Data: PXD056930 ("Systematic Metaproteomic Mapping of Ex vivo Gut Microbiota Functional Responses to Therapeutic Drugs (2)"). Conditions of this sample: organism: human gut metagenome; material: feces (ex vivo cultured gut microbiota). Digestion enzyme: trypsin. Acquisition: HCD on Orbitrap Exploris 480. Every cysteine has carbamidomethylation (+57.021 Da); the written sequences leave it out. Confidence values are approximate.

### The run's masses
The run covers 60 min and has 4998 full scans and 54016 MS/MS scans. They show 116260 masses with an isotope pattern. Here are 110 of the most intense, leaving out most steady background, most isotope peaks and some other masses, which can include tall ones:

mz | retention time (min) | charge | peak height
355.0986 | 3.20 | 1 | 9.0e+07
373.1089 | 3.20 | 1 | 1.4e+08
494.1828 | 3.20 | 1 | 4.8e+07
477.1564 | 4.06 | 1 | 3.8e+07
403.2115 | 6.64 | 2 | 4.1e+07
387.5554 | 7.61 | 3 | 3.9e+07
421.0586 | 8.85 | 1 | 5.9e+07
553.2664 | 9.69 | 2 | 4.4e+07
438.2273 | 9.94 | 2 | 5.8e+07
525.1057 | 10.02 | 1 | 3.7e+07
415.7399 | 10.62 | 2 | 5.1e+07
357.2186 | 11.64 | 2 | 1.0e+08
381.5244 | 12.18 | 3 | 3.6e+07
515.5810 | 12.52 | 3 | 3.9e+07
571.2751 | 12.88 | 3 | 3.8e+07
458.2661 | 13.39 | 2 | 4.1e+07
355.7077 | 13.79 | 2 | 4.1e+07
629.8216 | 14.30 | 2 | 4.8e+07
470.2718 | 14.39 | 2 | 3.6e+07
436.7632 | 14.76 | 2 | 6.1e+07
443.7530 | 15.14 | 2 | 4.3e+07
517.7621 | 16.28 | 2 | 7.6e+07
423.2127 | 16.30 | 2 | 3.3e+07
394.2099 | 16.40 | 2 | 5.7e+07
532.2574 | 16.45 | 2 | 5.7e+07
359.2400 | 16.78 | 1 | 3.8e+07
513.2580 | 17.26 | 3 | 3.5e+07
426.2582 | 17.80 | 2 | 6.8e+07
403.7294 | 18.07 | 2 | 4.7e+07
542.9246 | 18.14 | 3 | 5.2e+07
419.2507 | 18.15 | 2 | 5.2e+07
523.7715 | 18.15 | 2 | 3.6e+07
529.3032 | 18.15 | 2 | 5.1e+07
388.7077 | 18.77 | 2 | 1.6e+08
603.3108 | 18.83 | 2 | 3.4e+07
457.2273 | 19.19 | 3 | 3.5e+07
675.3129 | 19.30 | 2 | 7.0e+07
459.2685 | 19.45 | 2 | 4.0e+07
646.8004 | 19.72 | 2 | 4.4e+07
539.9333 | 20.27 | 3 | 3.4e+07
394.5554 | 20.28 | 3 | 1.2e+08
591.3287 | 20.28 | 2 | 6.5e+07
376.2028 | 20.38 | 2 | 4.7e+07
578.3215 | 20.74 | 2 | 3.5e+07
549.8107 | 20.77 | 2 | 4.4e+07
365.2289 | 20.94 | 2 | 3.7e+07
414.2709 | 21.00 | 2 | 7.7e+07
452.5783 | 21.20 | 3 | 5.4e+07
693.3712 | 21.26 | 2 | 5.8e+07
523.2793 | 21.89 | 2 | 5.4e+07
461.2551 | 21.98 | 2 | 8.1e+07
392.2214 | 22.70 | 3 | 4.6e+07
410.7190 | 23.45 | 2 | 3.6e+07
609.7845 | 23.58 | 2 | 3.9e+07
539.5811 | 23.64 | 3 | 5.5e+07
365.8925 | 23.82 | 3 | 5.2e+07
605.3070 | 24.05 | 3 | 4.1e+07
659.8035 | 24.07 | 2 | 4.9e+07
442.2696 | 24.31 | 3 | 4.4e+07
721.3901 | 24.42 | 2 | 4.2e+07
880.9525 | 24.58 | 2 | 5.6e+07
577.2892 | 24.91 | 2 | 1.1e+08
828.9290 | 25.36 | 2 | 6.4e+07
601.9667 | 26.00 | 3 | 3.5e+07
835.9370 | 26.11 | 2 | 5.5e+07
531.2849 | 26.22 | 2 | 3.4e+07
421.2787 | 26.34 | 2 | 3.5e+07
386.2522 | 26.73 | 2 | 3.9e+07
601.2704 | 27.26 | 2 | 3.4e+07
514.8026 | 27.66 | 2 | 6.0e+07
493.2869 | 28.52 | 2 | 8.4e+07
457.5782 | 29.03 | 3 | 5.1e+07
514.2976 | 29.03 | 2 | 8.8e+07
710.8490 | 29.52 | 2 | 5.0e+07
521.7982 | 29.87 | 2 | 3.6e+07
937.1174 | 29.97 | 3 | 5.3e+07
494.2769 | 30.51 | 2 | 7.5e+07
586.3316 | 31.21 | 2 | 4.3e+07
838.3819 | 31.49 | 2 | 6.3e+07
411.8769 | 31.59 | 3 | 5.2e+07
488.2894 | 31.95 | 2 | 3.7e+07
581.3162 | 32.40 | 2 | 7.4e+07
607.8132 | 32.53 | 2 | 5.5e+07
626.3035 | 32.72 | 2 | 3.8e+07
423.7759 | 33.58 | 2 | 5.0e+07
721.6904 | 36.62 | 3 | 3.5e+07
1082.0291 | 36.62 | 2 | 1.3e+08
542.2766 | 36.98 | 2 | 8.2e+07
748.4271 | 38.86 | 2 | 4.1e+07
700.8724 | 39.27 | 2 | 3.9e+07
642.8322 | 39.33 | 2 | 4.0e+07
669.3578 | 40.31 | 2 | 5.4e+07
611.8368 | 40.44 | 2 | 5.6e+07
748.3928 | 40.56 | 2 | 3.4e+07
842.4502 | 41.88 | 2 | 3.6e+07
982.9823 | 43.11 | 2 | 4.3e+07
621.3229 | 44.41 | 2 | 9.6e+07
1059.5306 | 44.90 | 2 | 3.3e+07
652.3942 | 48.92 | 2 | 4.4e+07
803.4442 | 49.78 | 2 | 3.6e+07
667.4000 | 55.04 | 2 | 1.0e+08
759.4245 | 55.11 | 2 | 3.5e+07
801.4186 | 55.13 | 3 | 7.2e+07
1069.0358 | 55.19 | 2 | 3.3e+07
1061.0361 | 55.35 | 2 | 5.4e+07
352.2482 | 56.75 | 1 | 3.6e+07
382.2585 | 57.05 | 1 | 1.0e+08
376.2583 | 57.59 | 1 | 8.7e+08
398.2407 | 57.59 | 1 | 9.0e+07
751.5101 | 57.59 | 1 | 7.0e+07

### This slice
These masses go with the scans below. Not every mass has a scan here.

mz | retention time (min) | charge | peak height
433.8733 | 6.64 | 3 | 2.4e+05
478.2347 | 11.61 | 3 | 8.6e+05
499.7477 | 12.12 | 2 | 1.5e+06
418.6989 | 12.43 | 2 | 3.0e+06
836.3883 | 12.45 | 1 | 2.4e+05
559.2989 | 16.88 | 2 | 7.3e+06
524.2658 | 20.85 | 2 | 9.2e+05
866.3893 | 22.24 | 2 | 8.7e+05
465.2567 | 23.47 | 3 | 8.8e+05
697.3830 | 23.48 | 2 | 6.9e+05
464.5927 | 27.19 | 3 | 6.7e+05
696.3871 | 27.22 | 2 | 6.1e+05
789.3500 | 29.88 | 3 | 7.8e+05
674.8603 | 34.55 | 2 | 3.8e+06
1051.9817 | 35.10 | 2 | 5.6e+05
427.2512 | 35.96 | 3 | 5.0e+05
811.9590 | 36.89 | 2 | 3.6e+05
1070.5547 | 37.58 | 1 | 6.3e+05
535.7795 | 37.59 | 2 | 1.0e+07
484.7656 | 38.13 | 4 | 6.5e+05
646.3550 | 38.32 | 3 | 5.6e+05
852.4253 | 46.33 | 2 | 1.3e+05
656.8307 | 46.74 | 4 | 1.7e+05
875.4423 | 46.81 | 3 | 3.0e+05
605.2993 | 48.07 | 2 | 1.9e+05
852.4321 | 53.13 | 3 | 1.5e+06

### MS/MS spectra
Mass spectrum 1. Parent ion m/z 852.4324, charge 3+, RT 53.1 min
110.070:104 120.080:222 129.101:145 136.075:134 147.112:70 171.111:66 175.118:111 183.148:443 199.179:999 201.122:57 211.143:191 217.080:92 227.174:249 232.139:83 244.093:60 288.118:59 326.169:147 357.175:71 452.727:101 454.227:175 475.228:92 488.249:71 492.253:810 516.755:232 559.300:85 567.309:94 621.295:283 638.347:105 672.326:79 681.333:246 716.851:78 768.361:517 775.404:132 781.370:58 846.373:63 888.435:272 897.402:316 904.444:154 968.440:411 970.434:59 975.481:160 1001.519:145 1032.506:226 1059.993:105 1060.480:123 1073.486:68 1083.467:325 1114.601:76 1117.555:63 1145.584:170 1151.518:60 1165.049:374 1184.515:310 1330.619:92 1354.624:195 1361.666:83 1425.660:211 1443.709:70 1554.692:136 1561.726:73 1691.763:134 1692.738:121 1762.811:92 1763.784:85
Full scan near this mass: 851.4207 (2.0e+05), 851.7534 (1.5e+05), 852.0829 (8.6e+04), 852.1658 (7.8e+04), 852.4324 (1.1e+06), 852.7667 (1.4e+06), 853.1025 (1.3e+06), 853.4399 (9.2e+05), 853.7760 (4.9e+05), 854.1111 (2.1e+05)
Fragment matches:
| m/z | ion |
|---|---|
| 175.12 | y1+ |
| 232.14 | y2+ |
| 492.25 | y4+ |
| 621.30 | y5+ |
| 768.36 | y6+ |
| 897.40 | y7+ |
| 968.44 | y8+ |
| 1083.47 | y9+ |
| 1184.52 | y10+ |
| 1354.62 | y12+ |
| 1425.66 | y13+ |
| 1554.69 | y14+ |
| 1691.76 | y15+ |
| 846.37 | y15++ |
| 1059.99 | y19++ |
| 1165.05 | y21++ |
| 227.17 | b2+ |
| 1032.51 | b19++ |
| 475.23 | y4-NH3+ |
| 199.18 | a2+ |
| 171.11 | internal-GL |
| 183.15 | internal-IP-CO |
| 211.14 | internal-IP |
| 217.08 | internal-TD |
| 244.09 | internal-DQ |
| 288.12 | internal-TDA |
| 326.17 | internal-PID |
| 357.18 | internal-IDQ |
| 454.23 | internal-PIDQ |
| 567.31 | internal-PIDQL |
| 638.35 | internal-PIDQLA |
| 110.07 | imm(H) |
| 120.08 | imm(F) |
| 136.08 | imm(Y) |
Putative peptide: LIPIDQLAHEAGLTDAEFEPYGR - near certain, 99%

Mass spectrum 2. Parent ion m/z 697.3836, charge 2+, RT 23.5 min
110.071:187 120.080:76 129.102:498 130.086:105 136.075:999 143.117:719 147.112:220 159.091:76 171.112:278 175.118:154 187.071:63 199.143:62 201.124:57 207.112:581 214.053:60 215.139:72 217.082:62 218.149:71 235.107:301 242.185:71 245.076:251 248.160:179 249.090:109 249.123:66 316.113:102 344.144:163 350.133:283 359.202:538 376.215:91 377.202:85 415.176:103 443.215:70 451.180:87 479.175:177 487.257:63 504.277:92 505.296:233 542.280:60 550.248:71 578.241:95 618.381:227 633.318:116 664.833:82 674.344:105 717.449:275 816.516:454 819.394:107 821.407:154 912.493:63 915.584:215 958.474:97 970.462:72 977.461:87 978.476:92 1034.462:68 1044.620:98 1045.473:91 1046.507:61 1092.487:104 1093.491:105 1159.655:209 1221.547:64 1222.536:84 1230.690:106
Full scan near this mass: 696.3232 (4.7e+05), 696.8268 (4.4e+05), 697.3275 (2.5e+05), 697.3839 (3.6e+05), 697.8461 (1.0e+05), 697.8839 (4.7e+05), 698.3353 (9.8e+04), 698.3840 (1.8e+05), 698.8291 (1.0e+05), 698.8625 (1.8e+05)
Fragment matches:
| m/z | ion |
|---|---|
| 147.11 | y1+ |
| 248.16 | y2+ |
| 377.20 | y3+ |
| 505.30 | y4+ |
| 618.38 | y5+ |
| 717.45 | y6+ |
| 816.52 | y7+ |
| 915.58 | y8+ |
| 1044.62 | y9+ |
| 1159.66 | y10+ |
| 1230.69 | y11+ |
| 235.11 | b2+ |
| 350.13 | b3+ |
| 479.18 | b4+ |
| 578.24 | b5+ |
| 129.10 | y1-H2O+ |
| 130.09 | y1-NH3+ |
| 207.11 | a2+ |
| 451.18 | a4+ |
| 550.25 | a5+ |
| 187.07 | internal-AD |
| 199.14 | internal-VV |
| 217.08 | internal-DE-CO |
| 242.19 | internal-IK |
| 245.08 | internal-DE |
| 316.11 | internal-ADE |
| 344.14 | internal-DEV |
| 443.22 | internal-DEVV |
| 136.08 | imm(Y) |
Putative peptide: YADEVVVIKETK - near certain, 99%

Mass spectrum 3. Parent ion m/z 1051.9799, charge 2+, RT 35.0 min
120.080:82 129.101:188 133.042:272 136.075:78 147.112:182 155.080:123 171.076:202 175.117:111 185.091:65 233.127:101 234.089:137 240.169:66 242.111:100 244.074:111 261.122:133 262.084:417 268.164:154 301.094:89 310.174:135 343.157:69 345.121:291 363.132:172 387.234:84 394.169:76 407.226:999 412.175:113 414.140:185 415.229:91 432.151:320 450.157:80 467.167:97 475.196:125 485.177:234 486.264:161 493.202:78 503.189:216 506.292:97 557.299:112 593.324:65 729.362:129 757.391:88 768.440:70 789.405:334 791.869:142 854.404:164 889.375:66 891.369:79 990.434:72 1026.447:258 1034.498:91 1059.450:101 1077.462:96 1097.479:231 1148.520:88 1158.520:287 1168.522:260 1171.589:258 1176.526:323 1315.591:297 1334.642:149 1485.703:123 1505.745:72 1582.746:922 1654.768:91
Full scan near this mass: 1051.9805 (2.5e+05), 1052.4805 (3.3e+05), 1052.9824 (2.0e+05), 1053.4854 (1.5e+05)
Fragment matches:
| m/z | ion |
|---|---|
| 147.11 | y1+ |
| 310.17 | y2+ |
| 407.23 | y3+ |
| 506.29 | y4+ |
| 593.32 | y5+ |
| 854.40 | y7+ |
| 1026.45 | y9+ |
| 1097.48 | y10+ |
| 1168.52 | y11+ |
| 1315.59 | y12+ |
| 1485.70 | y14+ |
| 1582.75 | y15+ |
| 791.87 | y15++ |
| 262.08 | b2+ |
| 363.13 | b3+ |
| 450.16 | b4+ |
| 129.10 | y1-H2O+ |
| 244.07 | b2-H2O+ |
| 345.12 | b3-H2O+ |
| 432.15 | b4-H2O+ |
| 503.19 | b5-H2O+ |
| 133.04 | a1+ |
| 234.09 | a2+ |
| 155.08 | internal-PG |
| 233.13 | internal-PY-CO |
| 261.12 | internal-PY |
| 268.16 | internal-PGL |
| 415.23 | internal-PGLF |
| 486.26 | internal-PGLFA |
| 120.08 | imm(F) |
| 136.08 | imm(Y) |
Putative peptide: CTTSAPGLFAAGDCTSVPYK - near certain, 99%

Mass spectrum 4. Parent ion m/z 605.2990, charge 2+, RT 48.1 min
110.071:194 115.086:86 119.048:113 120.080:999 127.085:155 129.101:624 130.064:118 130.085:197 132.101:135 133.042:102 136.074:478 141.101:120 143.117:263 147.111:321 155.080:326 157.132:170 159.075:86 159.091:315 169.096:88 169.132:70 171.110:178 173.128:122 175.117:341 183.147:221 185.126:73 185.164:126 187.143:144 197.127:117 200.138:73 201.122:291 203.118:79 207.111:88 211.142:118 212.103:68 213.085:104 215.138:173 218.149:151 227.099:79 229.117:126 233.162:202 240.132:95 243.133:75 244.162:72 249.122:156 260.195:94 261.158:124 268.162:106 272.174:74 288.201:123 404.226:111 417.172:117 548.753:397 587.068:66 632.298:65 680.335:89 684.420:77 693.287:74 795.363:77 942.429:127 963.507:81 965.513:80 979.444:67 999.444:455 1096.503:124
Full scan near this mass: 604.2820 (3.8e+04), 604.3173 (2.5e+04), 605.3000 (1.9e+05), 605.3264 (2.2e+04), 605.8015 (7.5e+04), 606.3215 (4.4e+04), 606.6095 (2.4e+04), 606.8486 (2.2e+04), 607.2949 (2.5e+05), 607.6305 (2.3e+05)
Fragment matches:
| m/z | ion |
|---|---|
| 147.11 | y1+ |
| 218.15 | y2+ |
| 404.23 | y3+ |
| 680.34 | y5+ |
| 795.36 | y6+ |
| 942.43 | y7+ |
| 999.44 | y8+ |
| 1096.50 | y9+ |
| 548.75 | y9++ |
| 211.14 | b2+ |
| 268.16 | b3+ |
| 129.10 | y1-H2O+ |
| 130.09 | y1-NH3+ |
| 200.14 | y2-H2O+ |
| 201.12 | y2-NH3+ |
| 183.15 | a2+ |
| 417.17 | internal-PGFD |
| 120.08 | imm(F) |
| 159.09 | imm(W) |
Putative peptide: LPGFDEFWAK - near certain, 98%

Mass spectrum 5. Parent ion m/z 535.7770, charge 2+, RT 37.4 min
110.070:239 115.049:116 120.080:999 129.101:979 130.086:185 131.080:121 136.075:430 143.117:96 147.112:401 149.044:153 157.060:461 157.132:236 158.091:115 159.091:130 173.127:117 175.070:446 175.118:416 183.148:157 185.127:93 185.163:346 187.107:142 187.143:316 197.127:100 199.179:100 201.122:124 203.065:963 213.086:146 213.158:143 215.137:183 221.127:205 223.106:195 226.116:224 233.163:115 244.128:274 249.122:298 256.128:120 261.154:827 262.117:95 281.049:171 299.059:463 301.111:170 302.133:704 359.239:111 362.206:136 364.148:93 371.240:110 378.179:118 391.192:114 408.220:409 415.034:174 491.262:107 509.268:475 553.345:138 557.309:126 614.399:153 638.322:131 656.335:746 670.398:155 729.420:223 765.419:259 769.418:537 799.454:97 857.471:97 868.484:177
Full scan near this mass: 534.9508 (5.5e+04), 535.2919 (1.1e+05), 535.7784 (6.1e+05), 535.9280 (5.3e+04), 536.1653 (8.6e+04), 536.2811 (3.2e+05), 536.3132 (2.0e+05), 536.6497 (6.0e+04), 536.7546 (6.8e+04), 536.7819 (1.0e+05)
Fragment matches:
| m/z | ion |
|---|---|
| 147.11 | y1+ |
| 261.15 | y2+ |
| 408.22 | y3+ |
| 509.27 | y4+ |
| 656.34 | y5+ |
| 769.42 | y6+ |
| 868.48 | y7+ |
| 203.07 | b2+ |
| 302.13 | b3+ |
| 129.10 | y1-H2O+ |
| 130.09 | y1-NH3+ |
| 244.13 | y2-NH3+ |
| 391.19 | y3-NH3+ |
| 491.26 | y4-H2O+ |
| 638.32 | y5-H2O+ |
| 175.07 | a2+ |
| 185.16 | internal-VL-CO |
| 213.16 | internal-VL |
| 221.13 | internal-FT-CO |
| 249.12 | internal-FT |
| 262.12 | internal-FN |
| 362.21 | internal-LFT |
| 120.08 | imm(F) |
Putative peptide: SDVLFTFNK - near certain, 99%

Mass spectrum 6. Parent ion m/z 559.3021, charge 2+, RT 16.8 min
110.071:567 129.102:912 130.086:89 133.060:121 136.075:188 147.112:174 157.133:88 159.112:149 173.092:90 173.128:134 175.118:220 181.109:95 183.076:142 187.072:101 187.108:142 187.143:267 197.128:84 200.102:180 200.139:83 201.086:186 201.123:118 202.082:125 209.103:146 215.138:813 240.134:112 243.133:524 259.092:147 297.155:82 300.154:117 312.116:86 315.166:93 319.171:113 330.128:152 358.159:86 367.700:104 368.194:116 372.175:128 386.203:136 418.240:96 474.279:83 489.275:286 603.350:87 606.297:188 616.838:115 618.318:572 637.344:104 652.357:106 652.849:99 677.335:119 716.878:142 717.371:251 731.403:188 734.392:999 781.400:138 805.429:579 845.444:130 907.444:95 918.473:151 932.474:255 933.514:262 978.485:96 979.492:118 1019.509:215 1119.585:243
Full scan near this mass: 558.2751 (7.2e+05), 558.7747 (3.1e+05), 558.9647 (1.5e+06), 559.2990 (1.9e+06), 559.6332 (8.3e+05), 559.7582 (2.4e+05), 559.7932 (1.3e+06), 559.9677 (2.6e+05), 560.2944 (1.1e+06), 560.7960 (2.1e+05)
Fragment matches: none made
Putative peptide: none found
Some peaks fit a peptide that may have been co-isolated: IEEALGEKAPYNGRK (3+, m/z 558.97): y1+ 147.11, b2+ 243.13, b3+ 372.18, y4+ 474.28, y5+ 637.34, y6+ 734.39, y7+ 805.43, y10+ 1119.59

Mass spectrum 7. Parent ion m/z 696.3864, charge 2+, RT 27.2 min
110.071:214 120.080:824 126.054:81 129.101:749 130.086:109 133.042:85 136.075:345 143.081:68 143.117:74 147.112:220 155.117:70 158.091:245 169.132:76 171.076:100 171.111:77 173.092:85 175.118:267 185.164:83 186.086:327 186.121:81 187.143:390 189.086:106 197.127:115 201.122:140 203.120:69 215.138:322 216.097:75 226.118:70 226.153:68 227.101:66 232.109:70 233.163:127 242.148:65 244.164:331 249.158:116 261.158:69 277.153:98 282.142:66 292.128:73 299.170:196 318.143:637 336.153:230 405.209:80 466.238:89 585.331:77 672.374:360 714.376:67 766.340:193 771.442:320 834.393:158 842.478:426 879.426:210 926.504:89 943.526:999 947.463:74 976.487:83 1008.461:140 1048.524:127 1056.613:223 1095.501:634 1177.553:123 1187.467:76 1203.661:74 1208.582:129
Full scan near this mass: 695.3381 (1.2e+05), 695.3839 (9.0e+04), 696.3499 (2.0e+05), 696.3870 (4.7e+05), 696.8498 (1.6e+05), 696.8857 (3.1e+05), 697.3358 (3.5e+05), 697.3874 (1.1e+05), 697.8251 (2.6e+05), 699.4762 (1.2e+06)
Fragment matches:
| m/z | ion |
|---|---|
| 147.11 | y1+ |
| 244.16 | y2+ |
| 672.37 | y6+ |
| 771.44 | y7+ |
| 842.48 | y8+ |
| 943.53 | y9+ |
| 1056.61 | y10+ |
| 189.09 | b2+ |
| 336.15 | b3+ |
| 129.10 | y1-H2O+ |
| 130.09 | y1-NH3+ |
| 226.15 | y2-H2O+ |
| 926.50 | y9-NH3+ |
| 171.08 | b2-H2O+ |
| 318.14 | b3-H2O+ |
| 143.12 | internal-AV-CO |
| 158.09 | internal-NA-CO |
| 171.11 | internal-AV |
| 173.09 | internal-TA |
| 186.09 | internal-NA |
| 187.14 | internal-IT-CO |
| 197.13 | internal-IT-H2O |
| 215.14 | internal-IT |
| 233.16 | internal-FI-CO |
| 261.16 | internal-FI |
| 120.08 | imm(F) |
Putative peptide: STFITAVSNARPK - near certain, 99%

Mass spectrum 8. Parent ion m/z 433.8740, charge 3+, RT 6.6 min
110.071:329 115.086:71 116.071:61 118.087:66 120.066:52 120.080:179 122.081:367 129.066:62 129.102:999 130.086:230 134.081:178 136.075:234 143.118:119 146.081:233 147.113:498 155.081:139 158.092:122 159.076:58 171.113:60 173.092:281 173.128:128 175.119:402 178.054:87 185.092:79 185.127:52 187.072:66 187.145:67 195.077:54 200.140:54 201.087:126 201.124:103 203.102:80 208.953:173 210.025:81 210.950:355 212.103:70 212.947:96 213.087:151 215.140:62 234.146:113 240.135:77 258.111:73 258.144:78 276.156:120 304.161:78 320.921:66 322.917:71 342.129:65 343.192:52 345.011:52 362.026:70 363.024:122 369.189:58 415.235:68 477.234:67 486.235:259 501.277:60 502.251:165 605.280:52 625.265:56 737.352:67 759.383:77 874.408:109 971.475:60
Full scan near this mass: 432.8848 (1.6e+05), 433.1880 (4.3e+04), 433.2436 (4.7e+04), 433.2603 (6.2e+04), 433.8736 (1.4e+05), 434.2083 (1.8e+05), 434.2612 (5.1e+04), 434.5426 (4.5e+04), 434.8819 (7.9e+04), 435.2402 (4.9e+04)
Fragment matches:
| m/z | ion |
|---|---|
| 147.11 | y1+ |
| 276.16 | y2+ |
| 203.10 | y3++ |
| 502.25 | y4+ |
| 759.38 | y6+ |
| 874.41 | y7+ |
| 971.48 | y8+ |
| 486.24 | y8++ |
| 201.09 | b2+ |
| 258.11 | b3+ |
| 129.10 | y1-H2O+ |
| 130.09 | y1-NH3+ |
| 258.14 | y2-H2O+ |
| 477.23 | y8-H2O++ |
| 173.09 | a2+ |
| 342.13 | internal-PDE |
Putative peptide: AEGAPDEKPEEK - near certain, 99%

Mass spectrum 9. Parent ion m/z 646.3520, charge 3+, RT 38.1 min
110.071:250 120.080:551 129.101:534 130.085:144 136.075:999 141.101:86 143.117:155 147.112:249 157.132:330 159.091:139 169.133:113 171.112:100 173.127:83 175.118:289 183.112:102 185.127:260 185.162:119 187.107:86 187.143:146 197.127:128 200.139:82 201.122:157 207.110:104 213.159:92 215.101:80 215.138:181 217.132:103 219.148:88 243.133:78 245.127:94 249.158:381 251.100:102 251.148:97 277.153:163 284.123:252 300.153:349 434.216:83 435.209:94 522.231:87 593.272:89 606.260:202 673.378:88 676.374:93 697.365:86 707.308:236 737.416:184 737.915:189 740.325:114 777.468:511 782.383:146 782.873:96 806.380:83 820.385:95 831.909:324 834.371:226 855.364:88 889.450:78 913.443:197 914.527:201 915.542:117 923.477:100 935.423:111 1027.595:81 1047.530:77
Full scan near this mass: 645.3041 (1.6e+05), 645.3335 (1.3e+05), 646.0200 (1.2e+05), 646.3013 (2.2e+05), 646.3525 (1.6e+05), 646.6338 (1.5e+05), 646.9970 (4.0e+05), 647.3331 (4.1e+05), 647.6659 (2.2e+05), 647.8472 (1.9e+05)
Fragment matches:
| m/z | ion |
|---|---|
| 175.12 | y1+ |
| 777.47 | y7+ |
| 914.53 | y8+ |
| 737.42 | y13++ |
| 185.13 | b2+ |
| 300.15 | b3+ |
| 157.13 | a2+ |
| 697.37 | internal-PFTTLH |
| 110.07 | imm(H) |
| 120.08 | imm(F) |
| 136.08 | imm(Y) |
| 737.92 | y13++ M+1 |
Putative peptide: IADYPFTTLHPHLGVVR at M+1 - very likely, 85%; alternatively anything else - long shot, 15%

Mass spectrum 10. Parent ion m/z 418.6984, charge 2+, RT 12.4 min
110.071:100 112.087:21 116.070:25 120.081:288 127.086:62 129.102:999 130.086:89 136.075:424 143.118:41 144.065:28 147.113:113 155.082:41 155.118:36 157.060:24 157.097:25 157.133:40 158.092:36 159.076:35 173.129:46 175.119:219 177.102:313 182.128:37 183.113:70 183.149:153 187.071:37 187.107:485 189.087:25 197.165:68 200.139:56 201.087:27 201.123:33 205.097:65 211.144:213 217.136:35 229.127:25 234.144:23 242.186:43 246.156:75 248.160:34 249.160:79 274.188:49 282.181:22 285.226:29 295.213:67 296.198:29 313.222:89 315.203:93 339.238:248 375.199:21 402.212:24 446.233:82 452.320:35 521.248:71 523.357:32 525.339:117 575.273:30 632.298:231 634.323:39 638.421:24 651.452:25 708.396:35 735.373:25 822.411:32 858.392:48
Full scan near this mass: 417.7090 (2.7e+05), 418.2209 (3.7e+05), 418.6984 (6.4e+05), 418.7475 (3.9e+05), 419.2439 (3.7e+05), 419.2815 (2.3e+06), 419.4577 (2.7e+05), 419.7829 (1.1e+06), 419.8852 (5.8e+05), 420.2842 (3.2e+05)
Fragment matches:
| m/z | ion |
|---|---|
| 175.12 | y1+ |
| 246.16 | y2+ |
| 375.20 | y3+ |
| 446.23 | y4+ |
| 575.27 | y5+ |
| 632.30 | y6+ |
| 205.10 | b2+ |
| 158.09 | y1-NH3+ |
| 229.13 | y2-NH3+ |
| 177.10 | a2+ |
| 112.09 | imm(R-NH3) |
| 120.08 | imm(F) |
Putative peptide: GFGEAEAR - near certain, 99%

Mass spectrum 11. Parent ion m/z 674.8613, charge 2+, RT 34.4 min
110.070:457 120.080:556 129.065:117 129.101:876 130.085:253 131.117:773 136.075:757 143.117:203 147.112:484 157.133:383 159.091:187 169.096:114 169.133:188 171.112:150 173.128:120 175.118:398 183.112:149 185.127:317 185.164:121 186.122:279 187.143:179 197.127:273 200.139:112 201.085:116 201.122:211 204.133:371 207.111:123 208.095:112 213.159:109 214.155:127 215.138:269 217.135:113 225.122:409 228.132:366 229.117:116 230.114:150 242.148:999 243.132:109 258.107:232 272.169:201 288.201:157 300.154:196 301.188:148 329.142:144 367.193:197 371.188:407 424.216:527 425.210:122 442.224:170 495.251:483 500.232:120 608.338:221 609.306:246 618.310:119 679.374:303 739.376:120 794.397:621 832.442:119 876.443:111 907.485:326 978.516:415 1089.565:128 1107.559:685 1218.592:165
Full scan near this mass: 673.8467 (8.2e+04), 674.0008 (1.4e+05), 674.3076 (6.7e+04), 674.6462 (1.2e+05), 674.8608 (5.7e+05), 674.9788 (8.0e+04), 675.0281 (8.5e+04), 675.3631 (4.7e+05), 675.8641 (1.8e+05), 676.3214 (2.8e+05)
Fragment matches:
| m/z | ion |
|---|---|
| 147.11 | y1+ |
| 204.13 | y2+ |
| 367.19 | y3+ |
| 424.22 | y4+ |
| 495.25 | y5+ |
| 608.34 | y6+ |
| 679.37 | y7+ |
| 794.40 | y8+ |
| 907.49 | y9+ |
| 978.52 | y10+ |
| 1107.56 | y11+ |
| 618.31 | y12++ |
| 242.15 | b2+ |
| 371.19 | b3+ |
| 442.22 | b4+ |
| 129.10 | y1-H2O+ |
| 130.09 | y1-NH3+ |
| 186.12 | y2-H2O+ |
| 1089.57 | y11-H2O+ |
| 1218.59 | y12-NH3+ |
| 609.31 | y12-H2O++ |
| 225.12 | b2-NH3+ |
| 214.16 | a2+ |
| 129.07 | internal-AG |
| 157.13 | internal-AI-CO |
| 185.13 | internal-AI |
| 201.09 | internal-EA |
| 201.12 | internal-ID-CO |
| 229.12 | internal-ID |
| 230.11 | internal-QE-CO |
| 258.11 | internal-QE |
| 300.15 | internal-AID |
| 329.14 | internal-QEA |
| 136.08 | imm(Y) |
Putative peptide: IQEAIDALAGYGK - near certain, 99%

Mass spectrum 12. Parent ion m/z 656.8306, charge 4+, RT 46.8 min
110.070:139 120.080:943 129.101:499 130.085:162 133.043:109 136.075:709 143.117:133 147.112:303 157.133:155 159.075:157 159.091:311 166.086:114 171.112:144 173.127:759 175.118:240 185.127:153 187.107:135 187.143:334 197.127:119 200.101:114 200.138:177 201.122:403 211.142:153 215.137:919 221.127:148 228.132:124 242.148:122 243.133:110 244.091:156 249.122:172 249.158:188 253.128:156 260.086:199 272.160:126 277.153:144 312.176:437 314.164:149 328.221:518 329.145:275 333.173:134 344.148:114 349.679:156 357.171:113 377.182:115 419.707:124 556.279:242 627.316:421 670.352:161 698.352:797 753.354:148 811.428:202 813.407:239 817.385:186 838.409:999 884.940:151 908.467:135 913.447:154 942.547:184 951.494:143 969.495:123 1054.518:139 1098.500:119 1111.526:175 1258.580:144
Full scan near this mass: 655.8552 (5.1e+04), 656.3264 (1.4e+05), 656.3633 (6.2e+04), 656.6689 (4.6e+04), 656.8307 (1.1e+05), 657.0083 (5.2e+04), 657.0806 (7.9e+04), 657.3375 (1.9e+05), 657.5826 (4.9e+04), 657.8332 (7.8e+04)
Fragment matches:
| m/z | ion |
|---|---|
| 175.12 | y1+ |
| 312.18 | y2+ |
| 838.41 | y8+ |
| 419.71 | y8++ |
| 951.49 | y9+ |
| 1111.53 | y10+ |
| 1258.58 | y11+ |
| 556.28 | b6+ |
| 627.32 | b7+ |
| 314.16 | b7++ |
| 698.35 | b8+ |
| 349.68 | b8++ |
| 811.43 | b9+ |
| 1054.52 | b12+ |
| 817.39 | b25+++ |
| 884.94 | b18-H2O++ |
| 670.35 | a8+ |
| 242.15 | internal-AIG |
| 244.09 | internal-GEG |
| 329.15 | internal-AADA |
| 357.17 | internal-IGEG |
| 110.07 | imm(H) |
| 120.08 | imm(F) |
| 133.04 | imm(C(cam)) |
Putative peptide: RAADAAAAIGEGLQAFCIPGSVADHR - very likely, 90%

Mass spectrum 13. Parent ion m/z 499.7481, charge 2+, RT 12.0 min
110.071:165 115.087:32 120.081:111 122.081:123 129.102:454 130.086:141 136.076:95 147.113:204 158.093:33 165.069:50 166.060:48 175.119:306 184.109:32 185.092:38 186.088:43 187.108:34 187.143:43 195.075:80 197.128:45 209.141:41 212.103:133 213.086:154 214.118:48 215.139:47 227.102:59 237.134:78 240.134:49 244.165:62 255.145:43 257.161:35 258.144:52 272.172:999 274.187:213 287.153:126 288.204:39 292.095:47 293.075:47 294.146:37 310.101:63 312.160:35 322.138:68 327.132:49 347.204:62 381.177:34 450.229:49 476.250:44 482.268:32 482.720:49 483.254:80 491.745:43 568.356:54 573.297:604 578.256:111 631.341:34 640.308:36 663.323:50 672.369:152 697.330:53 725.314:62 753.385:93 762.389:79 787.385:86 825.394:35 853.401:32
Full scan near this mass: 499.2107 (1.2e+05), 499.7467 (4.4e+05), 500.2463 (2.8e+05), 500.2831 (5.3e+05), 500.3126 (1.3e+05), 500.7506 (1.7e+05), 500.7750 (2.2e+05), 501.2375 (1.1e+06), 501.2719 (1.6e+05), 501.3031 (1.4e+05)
Fragment matches:
| m/z | ion |
|---|---|
| 175.12 | y1+ |
| 347.20 | y3+ |
| 476.25 | y4+ |
| 573.30 | y5+ |
| 287.15 | y5++ |
| 672.37 | y6+ |
| 787.39 | y7+ |
| 212.10 | b2+ |
| 327.13 | b3+ |
| 158.09 | y1-NH3+ |
| 195.08 | b2-NH3+ |
| 310.10 | b3-NH3+ |
| 184.11 | a2+ |
Putative peptide: NPDVPETAR - near certain, 99%

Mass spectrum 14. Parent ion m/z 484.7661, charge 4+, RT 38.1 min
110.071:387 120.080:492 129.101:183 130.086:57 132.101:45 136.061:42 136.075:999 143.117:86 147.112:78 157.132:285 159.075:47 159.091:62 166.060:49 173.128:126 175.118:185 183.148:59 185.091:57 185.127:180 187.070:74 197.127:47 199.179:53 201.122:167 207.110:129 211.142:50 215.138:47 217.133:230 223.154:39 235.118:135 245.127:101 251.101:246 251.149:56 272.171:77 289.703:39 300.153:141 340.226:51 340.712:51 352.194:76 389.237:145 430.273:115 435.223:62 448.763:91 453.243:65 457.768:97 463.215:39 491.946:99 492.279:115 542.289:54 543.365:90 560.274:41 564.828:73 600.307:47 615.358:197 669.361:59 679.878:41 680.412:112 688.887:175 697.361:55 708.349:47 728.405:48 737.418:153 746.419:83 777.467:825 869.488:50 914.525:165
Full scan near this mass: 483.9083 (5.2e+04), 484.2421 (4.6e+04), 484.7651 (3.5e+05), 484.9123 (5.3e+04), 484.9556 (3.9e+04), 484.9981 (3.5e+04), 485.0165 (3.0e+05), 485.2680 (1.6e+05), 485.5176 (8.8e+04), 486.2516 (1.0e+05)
Fragment matches:
| m/z | ion |
|---|---|
| 175.12 | y1+ |
| 430.27 | y4+ |
| 543.37 | y5+ |
| 680.41 | y6+ |
| 340.71 | y6++ |
| 777.47 | y7+ |
| 389.24 | y7++ |
| 914.53 | y8+ |
| 457.77 | y8++ |
| 564.83 | y10++ |
| 615.36 | y11++ |
| 688.89 | y12++ |
| 737.42 | y13++ |
| 491.95 | y13+++ |
| 185.13 | b2+ |
| 300.15 | b3+ |
| 463.22 | b4+ |
| 560.27 | b5+ |
| 679.88 | y12-H2O++ |
| 728.41 | y13-H2O++ |
| 157.13 | a2+ |
| 435.22 | a4+ |
| 159.08 | internal-AD-CO |
| 187.07 | internal-AD |
| 197.13 | internal-TL-H2O |
| 215.14 | internal-TL |
| 217.13 | internal-PF-CO |
| 223.15 | internal-LH-CO |
| 235.12 | internal-HP |
| 245.13 | internal-PF |
| 251.15 | internal-LH |
| 352.19 | internal-TLH |
| 453.24 | internal-TTLH |
| 697.36 | internal-PFTTLH |
| 110.07 | imm(H) |
| 120.08 | imm(F) |
| 136.08 | imm(Y) |
| 492.28 | y13+++ M+1 |
Putative peptide: IADYPFTTLHPHLGVVR - near certain, 99%

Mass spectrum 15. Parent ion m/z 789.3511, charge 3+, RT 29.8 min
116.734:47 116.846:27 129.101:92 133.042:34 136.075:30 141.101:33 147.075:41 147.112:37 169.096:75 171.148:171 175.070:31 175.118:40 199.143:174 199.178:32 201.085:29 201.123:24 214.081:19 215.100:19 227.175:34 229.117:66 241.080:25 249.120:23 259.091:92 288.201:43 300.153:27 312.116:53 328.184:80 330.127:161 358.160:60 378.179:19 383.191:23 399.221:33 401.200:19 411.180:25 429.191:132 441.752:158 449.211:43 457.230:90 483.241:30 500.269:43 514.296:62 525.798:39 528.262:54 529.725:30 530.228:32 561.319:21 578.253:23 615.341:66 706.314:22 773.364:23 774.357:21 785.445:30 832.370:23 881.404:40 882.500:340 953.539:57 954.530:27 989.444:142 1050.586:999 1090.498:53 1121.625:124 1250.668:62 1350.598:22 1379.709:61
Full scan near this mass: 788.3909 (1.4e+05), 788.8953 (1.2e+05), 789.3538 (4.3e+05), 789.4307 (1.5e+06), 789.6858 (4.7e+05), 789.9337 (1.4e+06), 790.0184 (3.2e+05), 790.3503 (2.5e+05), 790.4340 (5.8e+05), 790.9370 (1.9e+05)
Fragment matches:
| m/z | ion |
|---|---|
| 147.11 | y1+ |
| 378.18 | y3+ |
| 449.21 | y4+ |
| 578.25 | y5+ |
| 706.31 | y6+ |
| 989.44 | y8+ |
| 1090.50 | y9+ |
| 774.36 | y13++ |
| 881.40 | y15++ |
| 175.07 | b2+ |
| 129.10 | y1-H2O+ |
| 201.12 | y2-NH3+ |
| 214.08 | b3-H2O+ |
| 147.08 | a2+ |
| 133.04 | imm(C(cam)) |
Putative peptide: SSGCNVVDVDDKTPWQEACAK - very likely, 90%
Probable second peptide in the scan: VVEEAPAPGITPELR (2+, m/z 789.43): y1+ 175.12, b2+ 199.14, y2+ 288.20, b3+ 328.18, y4+ 514.30, b5+ 528.26, y5+ 615.34, y7+ 785.45, y8+ 882.50, y9+ 953.54, y10+ 1050.59, y11+ 1121.63, y12+ 1250.67, y13+ 1379.71

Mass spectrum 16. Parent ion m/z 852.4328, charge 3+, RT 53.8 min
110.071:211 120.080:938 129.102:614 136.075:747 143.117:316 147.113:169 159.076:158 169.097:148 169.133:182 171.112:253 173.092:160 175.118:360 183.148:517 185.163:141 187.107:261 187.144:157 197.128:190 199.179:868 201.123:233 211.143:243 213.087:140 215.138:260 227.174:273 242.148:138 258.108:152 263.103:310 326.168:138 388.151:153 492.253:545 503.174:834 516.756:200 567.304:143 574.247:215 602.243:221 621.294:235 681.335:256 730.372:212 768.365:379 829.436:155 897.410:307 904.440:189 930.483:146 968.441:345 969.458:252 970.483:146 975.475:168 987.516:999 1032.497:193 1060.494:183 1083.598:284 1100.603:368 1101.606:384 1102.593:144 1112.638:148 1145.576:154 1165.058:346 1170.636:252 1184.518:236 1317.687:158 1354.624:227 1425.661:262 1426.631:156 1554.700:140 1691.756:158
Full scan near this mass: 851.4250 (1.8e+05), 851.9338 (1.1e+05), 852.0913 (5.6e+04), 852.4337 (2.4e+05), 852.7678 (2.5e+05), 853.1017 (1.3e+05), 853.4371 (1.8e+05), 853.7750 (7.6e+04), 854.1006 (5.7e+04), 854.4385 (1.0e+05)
The same precursor as scan 1. Shared peaks include that scan's y7+, y8+, y10+, y12+, y13+, y14+, y15+ and y21++.
Fragment matches:
| m/z | ion |
|---|---|
| 175.12 | y1+ |
| 492.25 | y4+ |
| 621.29 | y5+ |
| 768.37 | y6+ |
| 897.41 | y7+ |
| 968.44 | y8+ |
| 1184.52 | y10+ |
| 1354.62 | y12+ |
| 1425.66 | y13+ |
| 1554.70 | y14+ |
| 1691.76 | y15+ |
| 1165.06 | y21++ |
| 227.17 | b2+ |
| 199.18 | a2+ |
| 242.15 | internal-AGL |
| 258.11 | internal-EAG |
| 326.17 | internal-PID |
| 110.07 | imm(H) |
| 120.08 | imm(F) |
| 136.08 | imm(Y) |
Putative peptide: LIPIDQLAHEAGLTDAEFEPYGR - near certain, 99%

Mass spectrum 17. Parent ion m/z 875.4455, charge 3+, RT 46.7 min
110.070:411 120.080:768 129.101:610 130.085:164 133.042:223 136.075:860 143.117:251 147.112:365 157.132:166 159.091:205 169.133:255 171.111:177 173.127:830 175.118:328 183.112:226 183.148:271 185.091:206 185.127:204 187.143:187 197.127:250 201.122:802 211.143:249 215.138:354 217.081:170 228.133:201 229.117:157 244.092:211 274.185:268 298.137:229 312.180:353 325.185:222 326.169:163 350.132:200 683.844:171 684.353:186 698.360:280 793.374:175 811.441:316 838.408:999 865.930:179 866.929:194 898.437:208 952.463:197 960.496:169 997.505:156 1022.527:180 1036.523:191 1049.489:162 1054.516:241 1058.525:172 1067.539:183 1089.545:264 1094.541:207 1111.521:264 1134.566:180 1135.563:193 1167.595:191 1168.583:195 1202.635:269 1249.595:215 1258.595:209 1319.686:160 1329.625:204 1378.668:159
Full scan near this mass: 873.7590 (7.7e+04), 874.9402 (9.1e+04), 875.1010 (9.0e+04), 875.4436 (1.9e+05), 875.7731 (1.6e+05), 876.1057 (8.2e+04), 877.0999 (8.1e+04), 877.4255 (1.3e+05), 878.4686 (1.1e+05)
Same neutral mass as scan 12, in a different charge state and at about the same time. Recurring here: that scan's b8+, b9+, b12+, y1+, y2+, y8+, y10+ and y11+.
Fragment matches:
| m/z | ion |
|---|---|
| 175.12 | y1+ |
| 312.18 | y2+ |
| 684.35 | y6+ |
| 838.41 | y8+ |
| 1111.52 | y10+ |
| 1258.60 | y11+ |
| 1329.63 | y12+ |
| 698.36 | b8+ |
| 811.44 | b9+ |
| 997.51 | b11+ |
| 1054.52 | b12+ |
| 1167.60 | b13+ |
| 683.84 | b15++ |
| 898.44 | y17-H2O++ |
| 1036.52 | b12-H2O+ |
| 244.09 | internal-GEG |
| 110.07 | imm(H) |
| 120.08 | imm(F) |
| 133.04 | imm(C(cam)) |
Putative peptide: RAADAAAAIGEGLQAFCIPGSVADHR - very likely, 90%

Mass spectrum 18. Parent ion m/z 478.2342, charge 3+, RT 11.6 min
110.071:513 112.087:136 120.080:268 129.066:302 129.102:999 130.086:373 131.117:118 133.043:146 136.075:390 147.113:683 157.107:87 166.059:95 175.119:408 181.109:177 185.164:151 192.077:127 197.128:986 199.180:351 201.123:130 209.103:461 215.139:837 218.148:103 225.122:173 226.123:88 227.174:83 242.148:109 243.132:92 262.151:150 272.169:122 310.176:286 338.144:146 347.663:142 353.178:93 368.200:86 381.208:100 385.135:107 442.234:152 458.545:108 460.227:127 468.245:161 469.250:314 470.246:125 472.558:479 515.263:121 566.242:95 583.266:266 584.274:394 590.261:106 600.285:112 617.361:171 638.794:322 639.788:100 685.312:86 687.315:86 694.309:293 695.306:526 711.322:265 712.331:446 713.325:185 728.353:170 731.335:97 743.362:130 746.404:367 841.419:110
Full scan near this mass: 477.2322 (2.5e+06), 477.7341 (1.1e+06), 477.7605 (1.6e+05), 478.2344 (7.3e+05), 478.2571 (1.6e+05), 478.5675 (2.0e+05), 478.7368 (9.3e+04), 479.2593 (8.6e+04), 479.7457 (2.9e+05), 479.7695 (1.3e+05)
Fragment matches:
| m/z | ion |
|---|---|
| 175.12 | y1+ |
| 272.17 | y2+ |
| 590.26 | y9++ |
| 638.79 | y10++ |
| 368.20 | b3+ |
| 515.26 | b4+ |
| 731.34 | b6+ |
| 157.11 | y1-H2O+ |
| 685.31 | y5-NH3+ |
| 713.33 | b6-H2O+ |
| 472.56 | p-NH3+++ |
| 112.09 | imm(R-NH3) |
| 120.08 | imm(F) |
| 133.04 | imm(C(cam)) |
Putative peptide: RPNFSECNRPR - very likely, 90%

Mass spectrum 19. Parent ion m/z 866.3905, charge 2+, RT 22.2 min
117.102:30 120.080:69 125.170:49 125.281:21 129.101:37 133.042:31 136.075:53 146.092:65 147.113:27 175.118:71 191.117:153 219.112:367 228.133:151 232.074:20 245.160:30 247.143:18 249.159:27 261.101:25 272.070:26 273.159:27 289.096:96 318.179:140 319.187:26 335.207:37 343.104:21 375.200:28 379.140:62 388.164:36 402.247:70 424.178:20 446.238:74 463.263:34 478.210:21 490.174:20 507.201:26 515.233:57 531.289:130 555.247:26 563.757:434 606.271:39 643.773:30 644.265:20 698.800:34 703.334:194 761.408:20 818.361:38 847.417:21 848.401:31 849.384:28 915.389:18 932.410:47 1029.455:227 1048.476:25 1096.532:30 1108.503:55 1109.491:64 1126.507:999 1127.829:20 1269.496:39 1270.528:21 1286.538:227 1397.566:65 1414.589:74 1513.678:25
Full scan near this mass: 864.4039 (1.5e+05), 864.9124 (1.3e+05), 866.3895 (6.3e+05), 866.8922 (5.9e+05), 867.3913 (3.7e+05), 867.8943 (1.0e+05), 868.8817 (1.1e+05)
Fragment matches:
| m/z | ion |
|---|---|
| 175.12 | y1+ |
| 402.25 | y4+ |
| 531.29 | y5+ |
| 818.36 | y8+ |
| 932.41 | y9+ |
| 515.23 | y10++ |
| 1126.51 | y11+ |
| 563.76 | y11++ |
| 1286.54 | y12+ |
| 643.77 | y12++ |
| 1414.59 | y13+ |
| 1513.68 | y14+ |
| 219.11 | b2+ |
| 318.18 | b3+ |
| 446.24 | b4+ |
| 606.27 | b5+ |
| 1029.46 | b9+ |
| 915.39 | y9-NH3+ |
| 1108.50 | y11-H2O+ |
| 1109.49 | y11-NH3+ |
| 555.25 | y11-NH3++ |
| 1269.50 | y12-NH3+ |
| 1397.57 | y13-NH3+ |
| 698.80 | y13-H2O++ |
| 191.12 | a2+ |
| 228.13 | internal-VQ |
| 247.14 | internal-FV |
| 261.10 | internal-QC-CO |
| 289.10 | internal-QC |
| 375.20 | internal-FVQ |
| 388.16 | internal-VQC |
| 424.18 | internal-PPND |
| 120.08 | imm(F) |
| 133.04 | imm(C(cam)) |
Putative peptide: AFVQCPPNDGDEGAVR - near certain, 99%

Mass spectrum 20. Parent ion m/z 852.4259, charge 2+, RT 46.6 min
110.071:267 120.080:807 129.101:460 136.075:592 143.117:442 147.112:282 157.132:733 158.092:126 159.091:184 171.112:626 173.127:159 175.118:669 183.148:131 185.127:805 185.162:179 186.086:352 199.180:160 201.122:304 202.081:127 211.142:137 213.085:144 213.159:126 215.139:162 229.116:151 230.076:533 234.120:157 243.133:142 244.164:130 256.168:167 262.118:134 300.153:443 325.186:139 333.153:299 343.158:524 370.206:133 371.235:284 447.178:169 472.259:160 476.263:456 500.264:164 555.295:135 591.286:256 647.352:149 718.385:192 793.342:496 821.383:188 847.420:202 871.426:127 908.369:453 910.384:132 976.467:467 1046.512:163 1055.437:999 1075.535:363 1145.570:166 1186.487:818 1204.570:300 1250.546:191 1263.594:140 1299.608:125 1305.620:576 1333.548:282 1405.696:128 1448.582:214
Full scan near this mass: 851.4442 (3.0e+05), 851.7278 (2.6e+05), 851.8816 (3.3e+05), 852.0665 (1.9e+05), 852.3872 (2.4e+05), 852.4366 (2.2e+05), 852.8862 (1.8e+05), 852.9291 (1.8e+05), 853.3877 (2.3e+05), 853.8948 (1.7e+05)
Fragment matches:
| m/z | ion |
|---|---|
| 175.12 | y1+ |
| 371.24 | y3+ |
| 647.35 | y5+ |
| 718.39 | y6+ |
| 847.42 | y7+ |
| 976.47 | y8+ |
| 1075.54 | y9+ |
| 1305.62 | y11+ |
| 171.11 | b2+ |
| 300.15 | b3+ |
| 500.26 | b5+ |
| 1204.57 | b11+ |
| 158.09 | y1-NH3+ |
| 143.12 | a2+ |
| 120.08 | imm(F) |
Putative peptide: GLEVTEVEEAFEPVR - near certain, 99%

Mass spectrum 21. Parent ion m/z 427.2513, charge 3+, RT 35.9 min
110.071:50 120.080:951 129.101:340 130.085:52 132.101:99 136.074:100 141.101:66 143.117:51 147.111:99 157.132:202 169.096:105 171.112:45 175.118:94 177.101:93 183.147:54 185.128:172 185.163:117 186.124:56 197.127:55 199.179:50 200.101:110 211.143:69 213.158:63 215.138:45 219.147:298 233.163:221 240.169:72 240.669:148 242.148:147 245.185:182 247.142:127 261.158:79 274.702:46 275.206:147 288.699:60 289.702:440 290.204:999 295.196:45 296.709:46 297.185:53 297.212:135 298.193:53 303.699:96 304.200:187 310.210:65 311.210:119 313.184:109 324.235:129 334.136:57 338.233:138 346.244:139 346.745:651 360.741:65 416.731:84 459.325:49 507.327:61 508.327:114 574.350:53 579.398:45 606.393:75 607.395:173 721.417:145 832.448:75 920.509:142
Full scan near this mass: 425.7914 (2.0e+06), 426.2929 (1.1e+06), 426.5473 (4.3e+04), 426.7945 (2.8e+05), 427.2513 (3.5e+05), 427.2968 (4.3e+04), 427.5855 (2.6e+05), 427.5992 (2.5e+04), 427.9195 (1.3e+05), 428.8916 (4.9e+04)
Fragment matches:
| m/z | ion |
|---|---|
| 147.11 | y1+ |
| 275.21 | y2+ |
| 459.33 | y4+ |
| 574.35 | y5+ |
| 721.42 | y6+ |
| 920.51 | y8+ |
| 247.14 | b2+ |
| 129.10 | y1-H2O+ |
| 130.09 | y1-NH3+ |
| 832.45 | y7-NH3+ |
| 416.73 | y7-NH3++ |
| 219.15 | a2+ |
| 313.18 | internal-LAQ |
| 334.14 | internal-FDA |
| 120.08 | imm(F) |
Putative peptide: VFLAQFDAIKK - near certain, 99%

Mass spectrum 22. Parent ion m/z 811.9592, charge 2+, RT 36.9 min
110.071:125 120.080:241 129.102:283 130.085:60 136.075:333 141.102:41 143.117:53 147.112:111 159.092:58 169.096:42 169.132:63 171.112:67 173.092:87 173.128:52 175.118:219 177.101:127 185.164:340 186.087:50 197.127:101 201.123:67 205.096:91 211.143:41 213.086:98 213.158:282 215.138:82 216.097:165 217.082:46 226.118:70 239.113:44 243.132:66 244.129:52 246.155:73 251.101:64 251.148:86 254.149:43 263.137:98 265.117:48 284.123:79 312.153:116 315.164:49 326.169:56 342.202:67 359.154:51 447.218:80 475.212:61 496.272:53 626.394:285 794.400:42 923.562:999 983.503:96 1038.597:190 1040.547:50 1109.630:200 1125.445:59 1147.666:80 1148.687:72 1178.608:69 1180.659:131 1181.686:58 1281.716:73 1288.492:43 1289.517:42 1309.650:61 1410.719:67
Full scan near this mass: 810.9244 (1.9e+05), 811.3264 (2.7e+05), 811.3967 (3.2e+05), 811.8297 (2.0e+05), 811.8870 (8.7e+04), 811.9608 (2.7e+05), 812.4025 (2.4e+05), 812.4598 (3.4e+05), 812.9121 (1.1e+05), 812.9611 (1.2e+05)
Fragment matches:
| m/z | ion |
|---|---|
| 175.12 | y1+ |
| 626.39 | y5+ |
| 923.56 | y8+ |
| 1038.60 | y9+ |
| 1109.63 | y10+ |
| 1180.66 | y11+ |
| 1281.72 | y12+ |
| 213.16 | b2+ |
| 342.20 | b3+ |
| 496.27 | b5-H2O+ |
| 185.16 | a2+ |
| 226.12 | internal-TAA-H2O |
| 244.13 | internal-TAA |
| 284.12 | internal-ADP |
| 359.15 | internal-TAAD |
Putative peptide: VLETAADPTVPLLQR - near certain, 99%

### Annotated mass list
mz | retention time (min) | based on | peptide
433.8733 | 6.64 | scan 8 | AEGAPDEKPEEK
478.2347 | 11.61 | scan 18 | RPNFSECNRPR
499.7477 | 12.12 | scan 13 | NPDVPETAR
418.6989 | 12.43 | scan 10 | GFGEAEAR
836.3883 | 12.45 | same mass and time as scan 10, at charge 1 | GFGEAEAR
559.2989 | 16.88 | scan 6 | unknown
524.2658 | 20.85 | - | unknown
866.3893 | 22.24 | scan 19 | AFVQCPPNDGDEGAVR
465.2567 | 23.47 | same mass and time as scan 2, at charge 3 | YADEVVVIKETK
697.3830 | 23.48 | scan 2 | YADEVVVIKETK
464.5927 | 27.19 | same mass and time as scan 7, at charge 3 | STFITAVSNARPK
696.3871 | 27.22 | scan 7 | STFITAVSNARPK
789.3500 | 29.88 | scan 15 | SSGCNVVDVDDKTPWQEACAK
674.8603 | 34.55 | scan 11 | IQEAIDALAGYGK
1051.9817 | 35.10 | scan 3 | CTTSAPGLFAAGDCTSVPYK
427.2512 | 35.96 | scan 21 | VFLAQFDAIKK
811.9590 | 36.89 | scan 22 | VLETAADPTVPLLQR
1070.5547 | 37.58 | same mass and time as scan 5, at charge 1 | SDVLFTFNK
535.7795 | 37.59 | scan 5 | SDVLFTFNK
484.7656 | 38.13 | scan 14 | IADYPFTTLHPHLGVVR
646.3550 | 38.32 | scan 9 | IADYPFTTLHPHLGVVR at M+1
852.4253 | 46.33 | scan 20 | GLEVTEVEEAFEPVR
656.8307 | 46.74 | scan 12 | RAADAAAAIGEGLQAFCIPGSVADHR
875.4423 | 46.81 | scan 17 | RAADAAAAIGEGLQAFCIPGSVADHR
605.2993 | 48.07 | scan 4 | LPGFDEFWAK
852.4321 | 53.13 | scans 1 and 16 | LIPIDQLAHEAGLTDAEFEPYGR